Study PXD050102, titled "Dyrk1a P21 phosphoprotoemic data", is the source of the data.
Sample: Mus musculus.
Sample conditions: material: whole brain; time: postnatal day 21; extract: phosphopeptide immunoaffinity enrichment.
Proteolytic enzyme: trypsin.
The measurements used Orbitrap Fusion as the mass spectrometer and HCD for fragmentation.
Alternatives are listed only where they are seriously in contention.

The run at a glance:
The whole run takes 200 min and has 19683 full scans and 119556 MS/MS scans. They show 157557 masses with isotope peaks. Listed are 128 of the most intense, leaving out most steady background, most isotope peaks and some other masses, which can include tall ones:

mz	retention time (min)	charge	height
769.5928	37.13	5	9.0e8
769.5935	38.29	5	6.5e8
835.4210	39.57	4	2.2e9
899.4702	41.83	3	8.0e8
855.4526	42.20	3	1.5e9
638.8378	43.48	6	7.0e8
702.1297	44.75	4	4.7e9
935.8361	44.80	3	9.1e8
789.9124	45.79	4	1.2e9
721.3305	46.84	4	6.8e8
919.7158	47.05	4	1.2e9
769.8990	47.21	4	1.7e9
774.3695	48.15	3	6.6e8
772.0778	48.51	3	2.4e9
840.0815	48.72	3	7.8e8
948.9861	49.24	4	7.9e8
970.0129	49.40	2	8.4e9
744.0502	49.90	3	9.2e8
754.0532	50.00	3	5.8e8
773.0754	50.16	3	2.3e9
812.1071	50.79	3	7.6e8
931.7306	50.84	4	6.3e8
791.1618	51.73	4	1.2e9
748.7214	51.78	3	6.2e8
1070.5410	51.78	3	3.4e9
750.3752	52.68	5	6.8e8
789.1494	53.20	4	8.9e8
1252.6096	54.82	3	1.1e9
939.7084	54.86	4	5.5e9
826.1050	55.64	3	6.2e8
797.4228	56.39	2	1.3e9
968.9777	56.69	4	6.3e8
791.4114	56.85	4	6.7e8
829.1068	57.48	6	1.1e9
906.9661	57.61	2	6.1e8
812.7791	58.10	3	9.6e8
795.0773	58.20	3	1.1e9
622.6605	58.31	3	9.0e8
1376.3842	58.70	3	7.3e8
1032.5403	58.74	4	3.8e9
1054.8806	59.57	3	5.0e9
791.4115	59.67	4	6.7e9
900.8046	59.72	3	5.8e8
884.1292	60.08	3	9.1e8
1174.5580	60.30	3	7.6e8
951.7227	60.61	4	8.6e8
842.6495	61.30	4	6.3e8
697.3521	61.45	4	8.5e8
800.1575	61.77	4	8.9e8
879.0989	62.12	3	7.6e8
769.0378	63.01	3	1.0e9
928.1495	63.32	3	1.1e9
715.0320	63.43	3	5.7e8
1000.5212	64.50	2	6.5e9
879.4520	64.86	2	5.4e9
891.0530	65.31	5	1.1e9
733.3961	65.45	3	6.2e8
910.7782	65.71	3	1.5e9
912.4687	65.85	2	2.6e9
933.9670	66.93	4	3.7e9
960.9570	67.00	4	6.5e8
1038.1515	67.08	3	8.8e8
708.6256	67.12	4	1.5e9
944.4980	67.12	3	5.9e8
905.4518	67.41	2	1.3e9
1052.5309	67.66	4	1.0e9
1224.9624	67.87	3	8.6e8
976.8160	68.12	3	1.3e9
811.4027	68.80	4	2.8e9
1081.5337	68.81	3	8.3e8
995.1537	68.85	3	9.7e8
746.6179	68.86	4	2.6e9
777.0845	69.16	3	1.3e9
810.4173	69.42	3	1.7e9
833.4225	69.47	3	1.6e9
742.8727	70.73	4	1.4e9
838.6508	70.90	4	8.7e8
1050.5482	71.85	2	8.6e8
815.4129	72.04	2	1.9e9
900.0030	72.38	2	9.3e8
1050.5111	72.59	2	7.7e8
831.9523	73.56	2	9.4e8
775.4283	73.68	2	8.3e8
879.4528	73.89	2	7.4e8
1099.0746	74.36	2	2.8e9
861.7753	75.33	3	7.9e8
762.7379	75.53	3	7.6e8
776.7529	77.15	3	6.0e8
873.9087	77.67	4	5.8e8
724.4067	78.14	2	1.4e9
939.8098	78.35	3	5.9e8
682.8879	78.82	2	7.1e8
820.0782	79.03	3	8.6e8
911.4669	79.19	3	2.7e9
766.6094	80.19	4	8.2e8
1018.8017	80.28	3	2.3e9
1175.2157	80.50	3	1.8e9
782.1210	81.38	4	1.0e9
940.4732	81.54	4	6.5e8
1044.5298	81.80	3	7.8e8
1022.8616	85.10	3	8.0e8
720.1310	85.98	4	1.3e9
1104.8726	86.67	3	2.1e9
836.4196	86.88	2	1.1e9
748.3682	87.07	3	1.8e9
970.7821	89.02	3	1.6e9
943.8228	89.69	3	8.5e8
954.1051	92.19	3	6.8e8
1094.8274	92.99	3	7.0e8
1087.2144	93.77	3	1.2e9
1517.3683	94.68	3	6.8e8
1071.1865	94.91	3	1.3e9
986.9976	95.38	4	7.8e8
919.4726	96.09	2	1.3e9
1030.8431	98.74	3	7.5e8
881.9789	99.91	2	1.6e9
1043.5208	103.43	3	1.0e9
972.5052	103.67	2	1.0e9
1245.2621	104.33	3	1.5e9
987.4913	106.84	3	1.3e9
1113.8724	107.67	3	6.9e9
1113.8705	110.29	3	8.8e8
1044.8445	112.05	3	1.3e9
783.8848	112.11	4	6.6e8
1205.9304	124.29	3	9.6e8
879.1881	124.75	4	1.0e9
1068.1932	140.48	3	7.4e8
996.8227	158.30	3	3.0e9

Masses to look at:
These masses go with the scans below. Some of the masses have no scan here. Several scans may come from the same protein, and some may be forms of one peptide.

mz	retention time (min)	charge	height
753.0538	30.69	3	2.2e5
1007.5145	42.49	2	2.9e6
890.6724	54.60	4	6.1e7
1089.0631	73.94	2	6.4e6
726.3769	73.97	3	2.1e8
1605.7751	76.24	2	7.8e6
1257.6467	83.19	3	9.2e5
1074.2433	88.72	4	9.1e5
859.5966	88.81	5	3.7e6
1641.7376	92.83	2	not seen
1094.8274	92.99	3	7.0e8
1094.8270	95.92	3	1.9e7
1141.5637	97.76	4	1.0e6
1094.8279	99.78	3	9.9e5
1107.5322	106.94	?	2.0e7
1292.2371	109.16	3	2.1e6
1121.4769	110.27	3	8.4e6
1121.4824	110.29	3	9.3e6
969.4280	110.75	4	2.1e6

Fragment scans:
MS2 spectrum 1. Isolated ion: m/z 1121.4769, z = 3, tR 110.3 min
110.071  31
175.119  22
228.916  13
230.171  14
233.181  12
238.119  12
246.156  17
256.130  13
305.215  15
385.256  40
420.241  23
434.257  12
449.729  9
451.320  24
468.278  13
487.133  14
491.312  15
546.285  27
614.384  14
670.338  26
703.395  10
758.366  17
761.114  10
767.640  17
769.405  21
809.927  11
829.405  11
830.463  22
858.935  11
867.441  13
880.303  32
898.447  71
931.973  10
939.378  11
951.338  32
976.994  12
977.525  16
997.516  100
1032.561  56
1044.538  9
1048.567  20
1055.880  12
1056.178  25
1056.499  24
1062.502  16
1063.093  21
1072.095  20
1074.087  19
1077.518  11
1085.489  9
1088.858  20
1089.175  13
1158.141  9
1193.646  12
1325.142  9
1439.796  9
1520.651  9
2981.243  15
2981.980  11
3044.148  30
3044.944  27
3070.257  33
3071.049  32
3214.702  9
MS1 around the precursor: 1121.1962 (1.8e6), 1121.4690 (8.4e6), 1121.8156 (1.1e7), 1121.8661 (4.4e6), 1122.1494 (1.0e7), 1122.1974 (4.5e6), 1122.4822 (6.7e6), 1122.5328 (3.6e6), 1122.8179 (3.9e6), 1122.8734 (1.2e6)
Assignment: [TMTpro]-YSDVEVPASVTGHSFASDGDS[Phospho]GTC[Carbamidomethyl]S[Phospho]PLR [0.60] or [TMTpro]-YSDVEVPASVTGHSFASDGDSGT[Phospho]C[Carbamidomethyl]S[Phospho]PLR [0.25] or something else [0.15]
Protein: Alpha-adducin (Add1, Q9QYC0)
Peak labels, taking the likeliest candidate: [(997.516, "b6"), (898.447, "b5"), (385.256, "y3"), (110.071, "immonium H"), (670.338, "b3"), (175.119, "y1"), (769.405, "b4"), (305.215, "whole tag"), (867.441, "b14^2+"), (256.130, "int PAS"), (468.278, "b1"), (238.119, "int PAS-18"), (1077.518, "b18^2+"), (939.378, "y8-98"), (931.973, "b15-18^2+")]

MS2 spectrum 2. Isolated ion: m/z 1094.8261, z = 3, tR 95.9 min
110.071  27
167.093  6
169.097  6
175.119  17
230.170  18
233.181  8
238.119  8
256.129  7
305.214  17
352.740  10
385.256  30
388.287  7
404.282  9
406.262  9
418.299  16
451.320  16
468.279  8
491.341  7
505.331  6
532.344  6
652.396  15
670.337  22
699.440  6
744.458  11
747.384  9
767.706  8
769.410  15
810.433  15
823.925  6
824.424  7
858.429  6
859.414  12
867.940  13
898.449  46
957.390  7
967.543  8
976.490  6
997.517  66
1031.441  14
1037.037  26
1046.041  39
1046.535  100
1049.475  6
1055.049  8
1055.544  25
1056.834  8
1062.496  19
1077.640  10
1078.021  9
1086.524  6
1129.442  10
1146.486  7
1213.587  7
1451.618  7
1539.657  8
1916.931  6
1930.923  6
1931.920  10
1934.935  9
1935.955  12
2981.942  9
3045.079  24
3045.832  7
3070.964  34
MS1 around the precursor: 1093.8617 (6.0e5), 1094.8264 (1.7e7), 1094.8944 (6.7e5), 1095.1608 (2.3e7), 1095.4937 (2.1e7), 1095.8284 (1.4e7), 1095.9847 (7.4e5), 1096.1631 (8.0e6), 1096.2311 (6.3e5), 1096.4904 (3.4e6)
Assignment: [TMTpro]-YSDVEVPASVTGHSFASDGDSGTC[Carbamidomethyl]S[Phospho]PLR [0.70] or [TMTpro]-YSDVEVPASVTGHSFASDGDS[Phospho]GTC[Carbamidomethyl]SPLR [0.10] or [TMTpro]-YSDVEVPASVTGHSFASDGDSGT[Phospho]C[Carbamidomethyl]SPLR [0.05]
Protein: Alpha-adducin (Add1, Q9QYC0)
Peak labels, taking the likeliest candidate: [(997.517, "b6"), (898.449, "b5"), (385.256, "y3"), (110.071, "immonium H"), (670.337, "b3"), (175.119, "y1"), (305.214, "whole tag"), (769.410, "b4"), (859.414, "y8-98"), (1129.442, "y10"), (468.279, "b1"), (238.119, "int PAS-18"), (1451.618, "y14-98"), (824.424, "b13^2+ 13C"), (1146.486, "y11-98"), (256.129, "int PAS"), (957.390, "y8"), (858.429, "b14-18^2+"), (823.925, "b13^2+"), (976.490, "b16^2+")]

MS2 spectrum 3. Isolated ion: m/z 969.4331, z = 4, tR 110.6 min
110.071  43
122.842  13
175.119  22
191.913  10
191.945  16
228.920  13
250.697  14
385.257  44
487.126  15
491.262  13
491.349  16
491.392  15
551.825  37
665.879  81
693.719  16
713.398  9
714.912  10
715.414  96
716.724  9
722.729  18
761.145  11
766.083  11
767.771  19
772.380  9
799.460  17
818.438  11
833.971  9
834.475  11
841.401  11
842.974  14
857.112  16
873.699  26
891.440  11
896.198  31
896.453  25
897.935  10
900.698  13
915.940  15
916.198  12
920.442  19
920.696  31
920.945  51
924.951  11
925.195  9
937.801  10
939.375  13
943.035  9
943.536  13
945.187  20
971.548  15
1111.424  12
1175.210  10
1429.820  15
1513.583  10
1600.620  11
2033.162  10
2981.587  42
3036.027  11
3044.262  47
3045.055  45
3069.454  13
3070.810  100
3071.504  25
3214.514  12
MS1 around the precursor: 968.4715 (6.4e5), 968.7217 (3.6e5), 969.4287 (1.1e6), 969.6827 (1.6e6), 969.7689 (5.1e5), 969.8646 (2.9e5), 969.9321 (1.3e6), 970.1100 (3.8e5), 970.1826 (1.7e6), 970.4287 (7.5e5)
Assignment: [TMTpro]-K[TMTpro]YSDVEVPASVTGHSFAS[Phospho]DGDS[Phospho]GTC[Carbamidomethyl]S[Phospho]PLR [0.50] or [TMTpro]-K[TMTpro]YSDVEVPASVTGHS[Phospho]FASDGDS[Phospho]GTC[Carbamidomethyl]S[Phospho]PLR [0.35] or something else [0.15]
Protein: Alpha-adducin (Add1, Q9QYC0)
Peak labels, taking the likeliest candidate: [(715.414, "b7^2+"), (665.879, "b6^2+"), (385.257, "y3"), (110.071, "immonium H"), (551.825, "b4^2+"), (175.119, "y1"), (722.729, "b15^3+"), (799.460, "b9^2+"), (693.719, "b14^3+"), (1429.820, "b7"), (971.548, "b13^2+"), (842.974, "b10^2+"), (943.536, "b12^2+ 13C"), (939.375, "y8-98"), (1111.424, "y10-98"), (834.475, "b10-18^2+ 13C"), (772.380, "y7-98"), (833.971, "b10-18^2+"), (943.035, "b12^2+")]

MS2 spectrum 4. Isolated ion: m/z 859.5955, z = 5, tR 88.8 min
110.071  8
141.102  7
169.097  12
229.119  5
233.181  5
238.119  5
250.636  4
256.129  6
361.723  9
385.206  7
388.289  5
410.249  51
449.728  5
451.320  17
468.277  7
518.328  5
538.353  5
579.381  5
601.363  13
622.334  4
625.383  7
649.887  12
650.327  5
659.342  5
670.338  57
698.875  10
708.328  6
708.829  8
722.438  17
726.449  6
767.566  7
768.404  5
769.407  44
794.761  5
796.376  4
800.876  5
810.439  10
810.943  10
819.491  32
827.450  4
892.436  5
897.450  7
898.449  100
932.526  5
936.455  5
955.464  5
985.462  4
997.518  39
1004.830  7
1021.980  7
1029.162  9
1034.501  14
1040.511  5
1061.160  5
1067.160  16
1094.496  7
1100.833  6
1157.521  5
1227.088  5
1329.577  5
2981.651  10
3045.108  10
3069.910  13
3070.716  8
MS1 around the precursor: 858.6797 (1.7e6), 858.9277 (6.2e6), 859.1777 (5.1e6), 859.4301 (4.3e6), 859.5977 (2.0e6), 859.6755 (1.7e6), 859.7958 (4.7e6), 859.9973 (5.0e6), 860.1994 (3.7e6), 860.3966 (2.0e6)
Assignment: [TMTpro]-YSDVEVPASVTGHSFASDGDSGTC[Carbamidomethyl]S[Phospho]PLRHS[Phospho]FQK[TMTpro] [0.80] or [TMTpro]-YSDVEVPASVTGHSFASDGDSGT[Phospho]C[Carbamidomethyl]SPLRHS[Phospho]FQK[TMTpro] [0.05] or something else [0.15]
Protein: Alpha-adducin (Add1, Q9QYC0)
Peak labels, taking the likeliest candidate: [(898.449, "b5"), (670.338, "b3"), (769.407, "b4"), (997.518, "b6"), (451.320, "y1"), (601.363, "y7-98^2+"), (169.097, "int PA"), (649.887, "y8-98^2+"), (698.875, "y8^2+"), (110.071, "immonium H"), (141.102, "int PA-28"), (468.277, "b1"), (1021.980, "y15-98^2+"), (256.129, "int PAS"), (726.449, "y3"), (579.381, "y2"), (892.436, "y12-98^2+"), (238.119, "int PAS-18"), (932.526, "y5-98"), (229.119, "int VE")]

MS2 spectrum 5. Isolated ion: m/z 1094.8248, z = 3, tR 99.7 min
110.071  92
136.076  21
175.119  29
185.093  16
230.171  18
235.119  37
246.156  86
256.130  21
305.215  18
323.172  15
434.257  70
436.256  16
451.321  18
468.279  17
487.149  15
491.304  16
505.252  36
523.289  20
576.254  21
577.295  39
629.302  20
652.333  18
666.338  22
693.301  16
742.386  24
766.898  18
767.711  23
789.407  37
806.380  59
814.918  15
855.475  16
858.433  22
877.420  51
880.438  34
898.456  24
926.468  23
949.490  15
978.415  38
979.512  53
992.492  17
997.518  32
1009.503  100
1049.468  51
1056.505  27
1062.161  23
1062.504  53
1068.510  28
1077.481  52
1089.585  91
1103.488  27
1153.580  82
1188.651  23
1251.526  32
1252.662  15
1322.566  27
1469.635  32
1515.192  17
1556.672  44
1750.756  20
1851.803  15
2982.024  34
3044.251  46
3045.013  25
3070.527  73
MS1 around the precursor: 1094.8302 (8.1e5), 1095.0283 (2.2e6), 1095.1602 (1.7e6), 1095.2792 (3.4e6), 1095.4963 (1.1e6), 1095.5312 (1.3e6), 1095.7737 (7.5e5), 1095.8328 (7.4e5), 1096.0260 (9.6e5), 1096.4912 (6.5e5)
Assignment: [TMTpro]-YS[Phospho]DVEVPASVTGHSFASDGDSGTC[Carbamidomethyl]SPLR [0.90]
Protein: Alpha-adducin (Add1, Q9QYC0)
Peak labels: [(110.071, "immonium H"), (979.512, "b6-98"), (1062.504, "p-98^3+ 13C"), (1077.481, "b6"), (1049.468, "y10"), (877.420, "y8"), (1556.672, "y15"), (978.415, "b5"), (880.438, "b5-98"), (1469.635, "y14"), (1251.526, "y12"), (175.119, "y1"), (1068.510, "b18-98^2+"), (1103.488, "y22^2+"), (1322.566, "y13"), (1062.161, "p-98^3+"), (858.433, "b14-98^2+"), (136.076, "immonium Y"), (256.130, "int PAS"), (1750.756, "y17"), (652.333, "b3-98"), (305.215, "whole tag"), (468.279, "b1"), (814.918, "b13-98^2+"), (1851.803, "y18")]

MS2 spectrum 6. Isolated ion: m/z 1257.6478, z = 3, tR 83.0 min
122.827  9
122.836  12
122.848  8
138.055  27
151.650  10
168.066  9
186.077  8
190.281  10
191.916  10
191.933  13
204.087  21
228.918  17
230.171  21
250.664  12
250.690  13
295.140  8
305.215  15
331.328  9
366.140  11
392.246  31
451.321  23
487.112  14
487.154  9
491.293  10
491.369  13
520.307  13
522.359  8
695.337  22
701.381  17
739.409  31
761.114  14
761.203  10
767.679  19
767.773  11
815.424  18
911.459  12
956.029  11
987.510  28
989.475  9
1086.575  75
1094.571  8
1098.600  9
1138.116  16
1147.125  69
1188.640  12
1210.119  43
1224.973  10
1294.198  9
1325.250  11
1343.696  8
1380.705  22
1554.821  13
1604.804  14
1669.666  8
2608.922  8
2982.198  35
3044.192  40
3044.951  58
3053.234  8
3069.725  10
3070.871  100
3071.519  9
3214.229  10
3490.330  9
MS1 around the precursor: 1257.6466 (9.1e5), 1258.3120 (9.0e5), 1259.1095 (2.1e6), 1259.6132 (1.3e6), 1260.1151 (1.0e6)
Assignment: [TMTpro]-SPPDQSAVPNT[Phospho]PPSTPVK[TMTpro]LEEGDGC[Carbamidomethyl]AK[TMTpro] [0.90]
Protein: a variant or close relative of Alpha-adducin (Add1, Q9QYC0)
Peak labels: [(1086.575, "b8"), (1147.125, "y16^2+"), (392.246, "b1"), (739.409, "y4"), (987.510, "b7"), (451.321, "y1"), (1380.705, "b11-98"), (701.381, "b4"), (1138.116, "y16-18^2+"), (305.215, "whole tag"), (911.459, "y6"), (1188.640, "y17-98^2+"), (956.029, "y12^2+"), (1294.198, "y19-98^2+"), (1098.600, "y15^2+"), (3071.519, "b24-18"), (522.359, "y2")]

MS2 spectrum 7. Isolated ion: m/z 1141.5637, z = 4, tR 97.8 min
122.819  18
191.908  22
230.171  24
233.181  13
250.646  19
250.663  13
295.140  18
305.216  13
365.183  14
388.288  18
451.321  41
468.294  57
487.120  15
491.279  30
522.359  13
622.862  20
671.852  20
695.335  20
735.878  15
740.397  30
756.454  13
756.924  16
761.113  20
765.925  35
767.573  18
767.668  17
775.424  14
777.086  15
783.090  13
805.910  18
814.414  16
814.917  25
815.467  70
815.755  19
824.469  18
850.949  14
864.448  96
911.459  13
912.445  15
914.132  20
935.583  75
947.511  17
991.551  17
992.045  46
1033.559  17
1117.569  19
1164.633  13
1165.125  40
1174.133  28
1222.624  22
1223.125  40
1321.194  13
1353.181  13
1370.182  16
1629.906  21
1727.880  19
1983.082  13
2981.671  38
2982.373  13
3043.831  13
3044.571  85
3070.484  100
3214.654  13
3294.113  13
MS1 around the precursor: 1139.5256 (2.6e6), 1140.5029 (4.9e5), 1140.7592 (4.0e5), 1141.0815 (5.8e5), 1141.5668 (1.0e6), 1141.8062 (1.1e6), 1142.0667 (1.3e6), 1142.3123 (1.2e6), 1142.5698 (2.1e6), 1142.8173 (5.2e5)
Assignment: [TMTpro]-EK[TMTpro]S[Phospho]PPDQSAVPNT[Phospho]PPST[Phospho]PVK[TMTpro]LEEAGDGC[Carbamidomethyl]AK[TMTpro] [0.60] or [TMTpro]-EK[TMTpro]S[Phospho]PPDQSAVPNT[Phospho]PPS[Phospho]TPVK[TMTpro]LEEAGDGC[Carbamidomethyl]AK[TMTpro] [0.25] or [TMTpro]-EK[TMTpro]S[Phospho]PPDQSAVPNTPPS[Phospho]T[Phospho]PVK[TMTpro]LEEAGDGC[Carbamidomethyl]AK[TMTpro] [0.05]
Protein: a variant or close relative of Alpha-adducin (Add1, Q9QYC0)
Peak labels, taking the likeliest candidate: [(864.448, "b10^2+"), (935.583, "b3-98"), (815.467, "b10-98^2+"), (468.294, "b3-98^2+"), (451.321, "y1"), (1223.125, "y17^2+ 13C"), (765.925, "b9-98^2+"), (814.917, "b9^2+"), (1222.624, "y17^2+"), (1629.906, "b10-98"), (622.862, "b6-98^2+"), (671.852, "b6^2+"), (1727.880, "b10"), (805.910, "b9-18^2+"), (991.551, "y13^2+"), (1033.559, "b3"), (735.878, "b7^2+"), (522.359, "y2"), (911.459, "y6"), (305.216, "whole tag")]

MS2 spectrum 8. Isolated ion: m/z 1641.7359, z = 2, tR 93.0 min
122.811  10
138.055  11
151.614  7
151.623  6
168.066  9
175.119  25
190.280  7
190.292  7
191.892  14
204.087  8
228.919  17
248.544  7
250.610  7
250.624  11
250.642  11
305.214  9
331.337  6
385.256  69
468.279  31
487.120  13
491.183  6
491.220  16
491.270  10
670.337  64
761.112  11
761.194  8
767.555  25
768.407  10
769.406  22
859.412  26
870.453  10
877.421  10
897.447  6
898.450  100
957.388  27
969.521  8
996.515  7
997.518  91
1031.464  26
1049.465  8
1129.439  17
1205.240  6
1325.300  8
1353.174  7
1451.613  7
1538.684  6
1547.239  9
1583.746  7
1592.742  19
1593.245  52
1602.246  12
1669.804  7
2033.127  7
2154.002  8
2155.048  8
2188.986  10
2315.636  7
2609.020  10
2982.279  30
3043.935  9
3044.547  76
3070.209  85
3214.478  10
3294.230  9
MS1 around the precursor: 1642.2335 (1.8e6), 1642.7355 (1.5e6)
Assignment: [TMTpro]-YSDVEVPASVTGHSFASDGDSGTC[Carbamidomethyl]S[Phospho]PLR [0.80] or [TMTpro]-YSDVEVPASVTGHSFASDGDS[Phospho]GTC[Carbamidomethyl]SPLR [0.05] or something else [0.15]
Protein: Alpha-adducin (Add1, Q9QYC0)
Peak labels, taking the likeliest candidate: [(898.450, "b5"), (997.518, "b6"), (385.256, "y3"), (670.337, "b3"), (1593.245, "p-98^2+ 13C"), (468.279, "b1"), (957.388, "y8"), (859.412, "y8-98"), (1031.464, "y10-98"), (175.119, "y1"), (769.406, "b4"), (1592.742, "p-98^2+"), (1129.439, "y10"), (870.453, "a5"), (305.214, "whole tag"), (969.521, "a6"), (1451.613, "y14-98")]

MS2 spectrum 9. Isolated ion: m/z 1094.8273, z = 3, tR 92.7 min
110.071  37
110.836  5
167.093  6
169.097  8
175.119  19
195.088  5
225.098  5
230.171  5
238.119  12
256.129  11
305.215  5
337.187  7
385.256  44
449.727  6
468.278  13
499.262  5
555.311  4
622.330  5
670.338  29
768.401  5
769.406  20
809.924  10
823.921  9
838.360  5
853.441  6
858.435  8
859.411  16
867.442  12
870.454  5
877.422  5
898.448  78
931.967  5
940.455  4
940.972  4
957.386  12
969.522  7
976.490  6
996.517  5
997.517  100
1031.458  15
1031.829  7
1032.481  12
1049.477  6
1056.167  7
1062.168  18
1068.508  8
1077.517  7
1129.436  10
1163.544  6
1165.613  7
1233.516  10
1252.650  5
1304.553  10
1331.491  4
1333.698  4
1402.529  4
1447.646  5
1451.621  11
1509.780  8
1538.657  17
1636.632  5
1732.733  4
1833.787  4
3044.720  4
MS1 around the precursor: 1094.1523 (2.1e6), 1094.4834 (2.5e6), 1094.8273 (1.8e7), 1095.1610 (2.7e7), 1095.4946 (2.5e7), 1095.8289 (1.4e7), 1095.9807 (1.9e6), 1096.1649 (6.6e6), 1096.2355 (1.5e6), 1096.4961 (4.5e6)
Assignment: [TMTpro]-YSDVEVPASVTGHSFASDGDSGTC[Carbamidomethyl]S[Phospho]PLR [0.85] or [TMTpro]-YSDVEVPASVTGHSFASDGDSGT[Phospho]C[Carbamidomethyl]SPLR [0.05] or [TMTpro]-YSDVEVPASVTGHSFASDGDS[Phospho]GTC[Carbamidomethyl]SPLR [0.05]
Protein: Alpha-adducin (Add1, Q9QYC0)
Peak labels, taking the likeliest candidate: [(997.517, "b6"), (898.448, "b5"), (385.256, "y3"), (110.071, "immonium H"), (670.338, "b3"), (769.406, "b4"), (175.119, "y1"), (1062.168, "p-98^3+"), (1538.657, "y15-98"), (859.411, "y8-98"), (1031.458, "y10-98"), (468.278, "b1"), (867.442, "b14^2+"), (238.119, "int PAS-18"), (957.386, "y8"), (256.129, "int PAS"), (1451.621, "y14-98"), (1304.553, "y13-98"), (1129.436, "y10"), (1233.516, "y12-98"), (823.921, "b13^2+"), (1068.508, "b18-18^2+"), (858.435, "b14-18^2+"), (1509.780, "b12"), (169.097, "int PA"), (969.522, "a6"), (1165.613, "b8"), (1077.517, "b18^2+"), (976.490, "b16^2+"), (1163.544, "b20^2+"), (167.093, "int GH-28"), (1252.650, "b9"), (1636.632, "y15"), (225.098, "int HS"), (931.967, "b15-18^2+"), (870.454, "a5"), (305.215, "whole tag"), (195.088, "int GH"), (838.360, "y16-98^2+"), (1732.733, "y17-98"), (1402.529, "y13"), (1833.787, "y18-98"), (1331.491, "y12"), (1333.698, "b10-18"), (555.311, "b2"), (940.972, "b15^2+")]

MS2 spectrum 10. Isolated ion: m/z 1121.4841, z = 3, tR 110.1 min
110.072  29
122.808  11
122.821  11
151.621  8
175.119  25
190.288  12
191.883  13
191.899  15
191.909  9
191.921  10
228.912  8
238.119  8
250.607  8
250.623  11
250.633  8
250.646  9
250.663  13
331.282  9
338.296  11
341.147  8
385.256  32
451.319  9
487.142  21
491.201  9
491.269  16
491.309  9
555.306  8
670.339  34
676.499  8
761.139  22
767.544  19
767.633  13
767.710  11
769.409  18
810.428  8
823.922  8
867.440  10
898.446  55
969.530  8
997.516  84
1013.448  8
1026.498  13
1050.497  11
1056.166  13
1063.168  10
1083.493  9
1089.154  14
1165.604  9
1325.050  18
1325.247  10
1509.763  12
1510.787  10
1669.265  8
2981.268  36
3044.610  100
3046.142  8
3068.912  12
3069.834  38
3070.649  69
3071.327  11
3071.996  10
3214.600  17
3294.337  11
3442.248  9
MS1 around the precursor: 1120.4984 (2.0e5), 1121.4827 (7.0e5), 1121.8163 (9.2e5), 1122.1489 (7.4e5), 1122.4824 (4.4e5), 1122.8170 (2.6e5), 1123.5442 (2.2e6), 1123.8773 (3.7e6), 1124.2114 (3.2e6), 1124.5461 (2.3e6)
Assignment: [TMTpro]-YSDVEVPASVTGHSFASDGDS[Phospho]GTC[Carbamidomethyl]S[Phospho]PLR [0.35] or [TMTpro]-YSDVEVPASVTGHSFAS[Phospho]DGDSGTC[Carbamidomethyl]S[Phospho]PLR [0.20] or [TMTpro]-YSDVEVPASVTGHSFASDGDSGT[Phospho]C[Carbamidomethyl]S[Phospho]PLR [0.10] or [TMTpro]-YSDVEVPASVTGHSFAS[Phospho]DGDS[Phospho]GTC[Carbamidomethyl]SPLR [0.10] or something else [0.25]
Protein: Alpha-adducin (Add1, Q9QYC0), if the peptide is right
Peak labels, taking the likeliest candidate: [(997.516, "b6"), (898.446, "b5"), (670.339, "b3"), (385.256, "y3"), (110.072, "immonium H"), (175.119, "y1"), (769.409, "b4"), (1509.763, "b12"), (867.440, "b14^2+"), (1165.604, "b8"), (555.306, "b2"), (823.922, "b13^2+")]

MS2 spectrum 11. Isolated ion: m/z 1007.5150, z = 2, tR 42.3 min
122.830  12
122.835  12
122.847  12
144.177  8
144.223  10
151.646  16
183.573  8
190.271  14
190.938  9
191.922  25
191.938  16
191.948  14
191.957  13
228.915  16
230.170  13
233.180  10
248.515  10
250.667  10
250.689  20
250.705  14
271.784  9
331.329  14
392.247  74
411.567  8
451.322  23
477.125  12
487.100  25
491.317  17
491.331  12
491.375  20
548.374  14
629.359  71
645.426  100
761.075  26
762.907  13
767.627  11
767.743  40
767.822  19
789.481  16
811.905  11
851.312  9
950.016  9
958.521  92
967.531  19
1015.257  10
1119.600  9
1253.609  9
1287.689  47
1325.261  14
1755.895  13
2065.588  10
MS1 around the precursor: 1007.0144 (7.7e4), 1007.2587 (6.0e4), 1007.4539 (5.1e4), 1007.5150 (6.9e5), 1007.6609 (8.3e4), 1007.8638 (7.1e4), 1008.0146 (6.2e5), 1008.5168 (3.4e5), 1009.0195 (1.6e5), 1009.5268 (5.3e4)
Assignment: [TMTpro]-SPGT[Phospho]PAGEGSGSPPK[TMTpro] [0.99]
Protein: Alpha-adducin (Add1, Q9QYC0)
Peak labels: [(645.426, "y3"), (958.521, "p-98^2+"), (392.247, "b1"), (629.359, "b4-98"), (1287.689, "y11"), (451.322, "y1"), (789.481, "y5"), (548.374, "y2"), (762.907, "y14-98^2+"), (1119.600, "y9")]

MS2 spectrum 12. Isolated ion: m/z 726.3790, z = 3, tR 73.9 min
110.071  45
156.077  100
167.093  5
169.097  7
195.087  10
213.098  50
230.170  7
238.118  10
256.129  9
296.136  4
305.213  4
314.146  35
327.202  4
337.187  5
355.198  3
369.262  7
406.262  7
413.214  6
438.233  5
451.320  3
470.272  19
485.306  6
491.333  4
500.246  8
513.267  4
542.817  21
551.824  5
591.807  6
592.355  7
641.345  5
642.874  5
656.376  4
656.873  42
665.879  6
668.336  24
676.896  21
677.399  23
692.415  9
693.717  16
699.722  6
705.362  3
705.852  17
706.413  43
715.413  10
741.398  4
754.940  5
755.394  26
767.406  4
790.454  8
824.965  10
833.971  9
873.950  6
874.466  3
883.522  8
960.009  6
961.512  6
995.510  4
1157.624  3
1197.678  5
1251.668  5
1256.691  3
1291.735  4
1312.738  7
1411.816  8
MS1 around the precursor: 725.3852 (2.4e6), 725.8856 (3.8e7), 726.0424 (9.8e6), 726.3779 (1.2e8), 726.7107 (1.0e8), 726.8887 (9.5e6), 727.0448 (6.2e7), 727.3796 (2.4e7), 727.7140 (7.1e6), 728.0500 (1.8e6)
Assignment: [TMTpro]-K[TMTpro]YS[Phospho]DVEVPASVTGH [0.99]
Protein: Alpha-adducin (Add1, Q9QYC0)
Peak labels: [(156.077, "y1"), (213.098, "y2"), (110.071, "immonium H"), (706.413, "b7-98^2+"), (656.873, "b6-98^2+"), (314.146, "y3"), (755.394, "b7^2+"), (668.336, "y7"), (542.817, "b4-98^2+"), (693.717, "p-98^3+"), (238.118, "int PAS-18"), (195.087, "y2-18"), (256.129, "int PAS"), (833.971, "b10-98^2+"), (500.246, "y5"), (790.454, "b9-98^2+"), (1411.816, "b7-98"), (169.097, "int PA"), (369.262, "b1^2+"), (592.355, "b5-98^2+"), (1312.738, "b6-98"), (413.214, "y4"), (485.306, "b3-98^2+"), (873.950, "b10-18^2+"), (591.807, "b4^2+"), (754.940, "b8-98^2+"), (641.345, "b5^2+"), (767.406, "y8"), (305.213, "whole tag"), (296.136, "y3-18"), (995.510, "y10"), (513.267, "int PASVTG"), (355.198, "int VPAS")]

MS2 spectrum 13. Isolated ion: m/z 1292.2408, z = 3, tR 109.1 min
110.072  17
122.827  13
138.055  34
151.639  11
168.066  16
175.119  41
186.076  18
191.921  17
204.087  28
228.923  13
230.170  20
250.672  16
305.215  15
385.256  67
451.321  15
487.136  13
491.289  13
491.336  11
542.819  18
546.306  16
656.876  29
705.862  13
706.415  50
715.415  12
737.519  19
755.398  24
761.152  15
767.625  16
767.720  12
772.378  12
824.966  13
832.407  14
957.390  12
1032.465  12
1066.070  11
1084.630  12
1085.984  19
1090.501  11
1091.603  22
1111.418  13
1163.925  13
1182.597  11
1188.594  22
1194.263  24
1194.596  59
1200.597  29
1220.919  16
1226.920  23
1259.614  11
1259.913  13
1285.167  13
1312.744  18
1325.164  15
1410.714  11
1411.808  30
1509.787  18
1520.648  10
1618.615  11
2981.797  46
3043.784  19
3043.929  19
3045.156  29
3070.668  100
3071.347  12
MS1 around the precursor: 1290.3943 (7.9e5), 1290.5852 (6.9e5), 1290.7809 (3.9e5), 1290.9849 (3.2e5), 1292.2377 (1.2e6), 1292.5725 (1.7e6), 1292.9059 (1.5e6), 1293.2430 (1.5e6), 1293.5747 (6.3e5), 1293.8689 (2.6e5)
Assignment: [TMTpro]-K[TMTpro]YS[Phospho]DVEVPASVTGHSFASDGDS[Phospho]GTC[Carbamidomethyl]S[Phospho]PLR [0.55] or [TMTpro]-K[TMTpro]YS[Phospho]DVEVPASVTGHSFAS[Phospho]DGDSGTC[Carbamidomethyl]S[Phospho]PLR [0.15] or [TMTpro]-K[TMTpro]YS[Phospho]DVEVPASVTGHS[Phospho]FASDGDSGTC[Carbamidomethyl]S[Phospho]PLR [0.10] or something else [0.20]
Protein: Alpha-adducin (Add1, Q9QYC0), if the peptide is right
Peak labels, taking the likeliest candidate: [(385.256, "y3"), (706.415, "b7-98^2+"), (175.119, "y1"), (1411.808, "b7-98"), (656.876, "b6-98^2+"), (755.398, "b7^2+"), (1188.594, "b16-17^2+"), (737.519, "b1"), (542.819, "b4-98^2+"), (1509.787, "b7"), (1312.744, "b6-98"), (110.072, "immonium H"), (305.215, "whole tag"), (1111.418, "y10-98"), (705.862, "b6^2+"), (772.378, "y7-98"), (1084.630, "b4-98"), (1182.597, "b4"), (1618.615, "y15-98"), (1410.714, "b6")]

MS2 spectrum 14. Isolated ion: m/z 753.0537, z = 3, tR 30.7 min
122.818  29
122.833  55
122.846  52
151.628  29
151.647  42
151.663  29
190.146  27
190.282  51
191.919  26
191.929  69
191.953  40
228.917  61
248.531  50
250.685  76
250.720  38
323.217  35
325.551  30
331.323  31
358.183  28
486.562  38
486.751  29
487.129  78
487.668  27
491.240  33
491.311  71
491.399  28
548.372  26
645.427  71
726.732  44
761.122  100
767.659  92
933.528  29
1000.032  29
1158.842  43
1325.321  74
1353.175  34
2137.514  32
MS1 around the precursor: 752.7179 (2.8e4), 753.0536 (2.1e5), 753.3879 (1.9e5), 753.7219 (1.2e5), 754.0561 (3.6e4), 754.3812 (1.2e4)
Assignment: [TMTpro]-SRSPGT[Phospho]PAGEGSGSPPK[TMTpro] [0.25] or [TMTpro]-SRS[Phospho]PGTPAGEGSGSPPK[TMTpro] [0.20] or [TMTpro]-SRSPGTPAGEGSGS[Phospho]PPK[TMTpro] [0.10] or something else [0.45]
Protein: Alpha-adducin (Add1, Q9QYC0), if the peptide is right
Peak labels, taking the likeliest candidate: [(645.427, "y3"), (323.217, "y3^2+"), (933.528, "y7"), (548.372, "y2")]

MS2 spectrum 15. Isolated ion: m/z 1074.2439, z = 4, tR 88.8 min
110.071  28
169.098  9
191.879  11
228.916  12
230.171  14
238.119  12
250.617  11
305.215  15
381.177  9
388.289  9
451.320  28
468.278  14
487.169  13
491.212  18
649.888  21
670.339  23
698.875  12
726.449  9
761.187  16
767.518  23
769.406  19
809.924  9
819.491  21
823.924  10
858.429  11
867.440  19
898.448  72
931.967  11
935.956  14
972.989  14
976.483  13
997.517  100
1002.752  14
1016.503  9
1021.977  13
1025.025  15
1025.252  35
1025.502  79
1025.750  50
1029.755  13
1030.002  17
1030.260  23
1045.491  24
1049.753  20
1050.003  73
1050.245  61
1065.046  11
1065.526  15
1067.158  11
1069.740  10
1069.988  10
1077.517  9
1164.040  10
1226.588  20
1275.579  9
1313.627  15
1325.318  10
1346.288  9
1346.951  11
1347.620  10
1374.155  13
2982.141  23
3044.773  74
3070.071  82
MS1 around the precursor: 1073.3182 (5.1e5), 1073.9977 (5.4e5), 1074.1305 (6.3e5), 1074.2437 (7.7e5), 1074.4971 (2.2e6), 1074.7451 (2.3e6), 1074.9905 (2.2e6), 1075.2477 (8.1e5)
Compared with scan 9, the neutral mass is about 1011.49 Da heavier. Recurring here: scan 9's b3, b4, b5, b6, b13^2+, b14^2+, b16^2+ and b18^2+.
Assignment: [TMTpro]-YSDVEVPASVTGHSFASDGDSGTC[Carbamidomethyl]S[Phospho]PLRHS[Phospho]FQK[TMTpro] [0.70] or [TMTpro]-YSDVEVPASVTGHSFASDGDS[Phospho]GTC[Carbamidomethyl]SPLRHS[Phospho]FQK[TMTpro] [0.15] or [TMTpro]-YSDVEVPASVTGHSFASDGDSGT[Phospho]C[Carbamidomethyl]SPLRHS[Phospho]FQK[TMTpro] [0.05]
Protein: Alpha-adducin (Add1, Q9QYC0)
Peak labels, taking the likeliest candidate: [(997.517, "b6"), (1050.003, "p-98^4+ 13C"), (898.448, "b5"), (1050.245, "p-98^4+ 13C2"), (110.071, "immonium H"), (451.320, "y1"), (670.339, "b3"), (649.888, "y8-98^2+"), (1049.753, "p-98^4+"), (867.440, "b14^2+"), (769.406, "b4"), (305.215, "whole tag"), (935.956, "y13-98^2+"), (468.278, "b1"), (976.483, "b16^2+"), (1021.977, "y15-98^2+"), (698.875, "y8^2+"), (931.967, "b15-18^2+"), (858.429, "b14-18^2+"), (1069.988, "p-17^4+"), (823.924, "b13^2+"), (1069.740, "p-18^4+"), (1077.517, "b18^2+"), (1275.579, "y20-98^2+"), (726.449, "y3")]

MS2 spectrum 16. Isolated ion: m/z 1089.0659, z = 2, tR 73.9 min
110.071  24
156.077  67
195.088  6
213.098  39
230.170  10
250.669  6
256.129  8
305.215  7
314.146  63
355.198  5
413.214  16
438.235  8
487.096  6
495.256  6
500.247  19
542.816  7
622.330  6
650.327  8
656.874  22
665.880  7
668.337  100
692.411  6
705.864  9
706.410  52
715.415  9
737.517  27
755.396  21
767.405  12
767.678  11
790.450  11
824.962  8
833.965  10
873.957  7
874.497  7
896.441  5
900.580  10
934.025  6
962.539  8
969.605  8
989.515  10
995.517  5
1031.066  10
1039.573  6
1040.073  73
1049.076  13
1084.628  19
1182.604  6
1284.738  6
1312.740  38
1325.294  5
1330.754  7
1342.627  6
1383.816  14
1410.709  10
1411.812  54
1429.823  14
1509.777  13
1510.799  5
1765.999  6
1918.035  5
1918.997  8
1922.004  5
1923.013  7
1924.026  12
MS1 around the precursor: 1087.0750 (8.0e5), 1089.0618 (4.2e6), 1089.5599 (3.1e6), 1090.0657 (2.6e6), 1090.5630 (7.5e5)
The same neutral mass as scan 12, in a different charge state and at about the same time. The peaks in common include that scan's y1, y2, y3, y4, y5, y7, y8 and y10.
Assignment: [TMTpro]-K[TMTpro]YS[Phospho]DVEVPASVTGH [0.99]
Protein: Alpha-adducin (Add1, Q9QYC0)
Peak labels: [(668.337, "y7"), (1040.073, "p-98^2+"), (156.077, "y1"), (314.146, "y3"), (1411.812, "b7-98"), (706.410, "b7-98^2+"), (213.098, "y2"), (1312.740, "b6-98"), (737.517, "b1"), (110.071, "immonium H"), (755.396, "b7^2+"), (500.247, "y5"), (1084.628, "b4-98"), (413.214, "y4"), (1509.777, "b7"), (767.405, "y8"), (790.450, "b9-98^2+"), (900.580, "b2"), (833.965, "b10-98^2+"), (1410.709, "b6"), (256.129, "int PAS"), (969.605, "b3-98"), (650.327, "y7-18"), (962.539, "b13-98^2+"), (873.957, "b10-18^2+"), (305.215, "whole tag"), (195.088, "y2-18"), (934.025, "b12-98^2+"), (1342.627, "y13-98"), (1182.604, "b4"), (1765.999, "b11-98"), (995.517, "y10"), (896.441, "y9"), (355.198, "int VPAS")]

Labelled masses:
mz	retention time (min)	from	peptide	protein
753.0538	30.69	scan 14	[TMTpro]-SRSPGT[Phospho]PAGEGSGSPPK[TMTpro] (only a guess)	Add1, if the peptide is right
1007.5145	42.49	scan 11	[TMTpro]-SPGT[Phospho]PAGEGSGSPPK[TMTpro]	Add1
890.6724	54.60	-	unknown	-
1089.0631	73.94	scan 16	[TMTpro]-K[TMTpro]YS[Phospho]DVEVPASVTGH	Add1
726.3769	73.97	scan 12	[TMTpro]-K[TMTpro]YS[Phospho]DVEVPASVTGH	Add1
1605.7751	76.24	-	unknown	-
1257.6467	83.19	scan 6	[TMTpro]-SPPDQSAVPNT[Phospho]PPSTPVK[TMTpro]LEEGDGC[Carbamidomethyl]AK[TMTpro]	a variant or close relative of Add1
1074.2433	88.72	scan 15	[TMTpro]-YSDVEVPASVTGHSFASDGDSGTC[Carbamidomethyl]S[Phospho]PLRHS[Phospho]FQK[TMTpro] (site uncertain)	Add1
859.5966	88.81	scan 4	[TMTpro]-YSDVEVPASVTGHSFASDGDSGTC[Carbamidomethyl]S[Phospho]PLRHS[Phospho]FQK[TMTpro] (site uncertain)	Add1
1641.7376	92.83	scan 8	[TMTpro]-YSDVEVPASVTGHSFASDGDSGTC[Carbamidomethyl]S[Phospho]PLR (site uncertain)	Add1
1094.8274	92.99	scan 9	[TMTpro]-YSDVEVPASVTGHSFASDGDSGTC[Carbamidomethyl]S[Phospho]PLR (site uncertain)	Add1
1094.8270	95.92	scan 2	[TMTpro]-YSDVEVPASVTGHSFASDGDSGTC[Carbamidomethyl]S[Phospho]PLR (site uncertain)	Add1
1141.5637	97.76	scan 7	[TMTpro]-EK[TMTpro]S[Phospho]PPDQSAVPNT[Phospho]PPST[Phospho]PVK[TMTpro]LEEAGDGC[Carbamidomethyl]AK[TMTpro] (site uncertain)	a variant or close relative of Add1
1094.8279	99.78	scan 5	[TMTpro]-YS[Phospho]DVEVPASVTGHSFASDGDSGTC[Carbamidomethyl]SPLR	Add1
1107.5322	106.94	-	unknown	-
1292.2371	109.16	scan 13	[TMTpro]-K[TMTpro]YS[Phospho]DVEVPASVTGHSFASDGDS[Phospho]GTC[Carbamidomethyl]S[Phospho]PLR (uncertain)	Add1, if the peptide is right
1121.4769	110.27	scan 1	[TMTpro]-YSDVEVPASVTGHSFASDGDS[Phospho]GTC[Carbamidomethyl]S[Phospho]PLR (site uncertain)	Add1
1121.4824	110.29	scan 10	[TMTpro]-YSDVEVPASVTGHSFASDGDS[Phospho]GTC[Carbamidomethyl]S[Phospho]PLR (only a guess)	Add1, if the peptide is right
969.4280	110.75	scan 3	[TMTpro]-K[TMTpro]YSDVEVPASVTGHSFAS[Phospho]DGDS[Phospho]GTC[Carbamidomethyl]S[Phospho]PLR (site uncertain)	Add1

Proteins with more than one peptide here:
- Scans 1, 2, 3, 4, 5, 6, 7, 8, 9, 11, 12, 15 and 16: 7 peptides of Alpha-adducin (Add1, Q9QYC0) or of its close relatives. Scans 10, 13 and 14 may belong here too.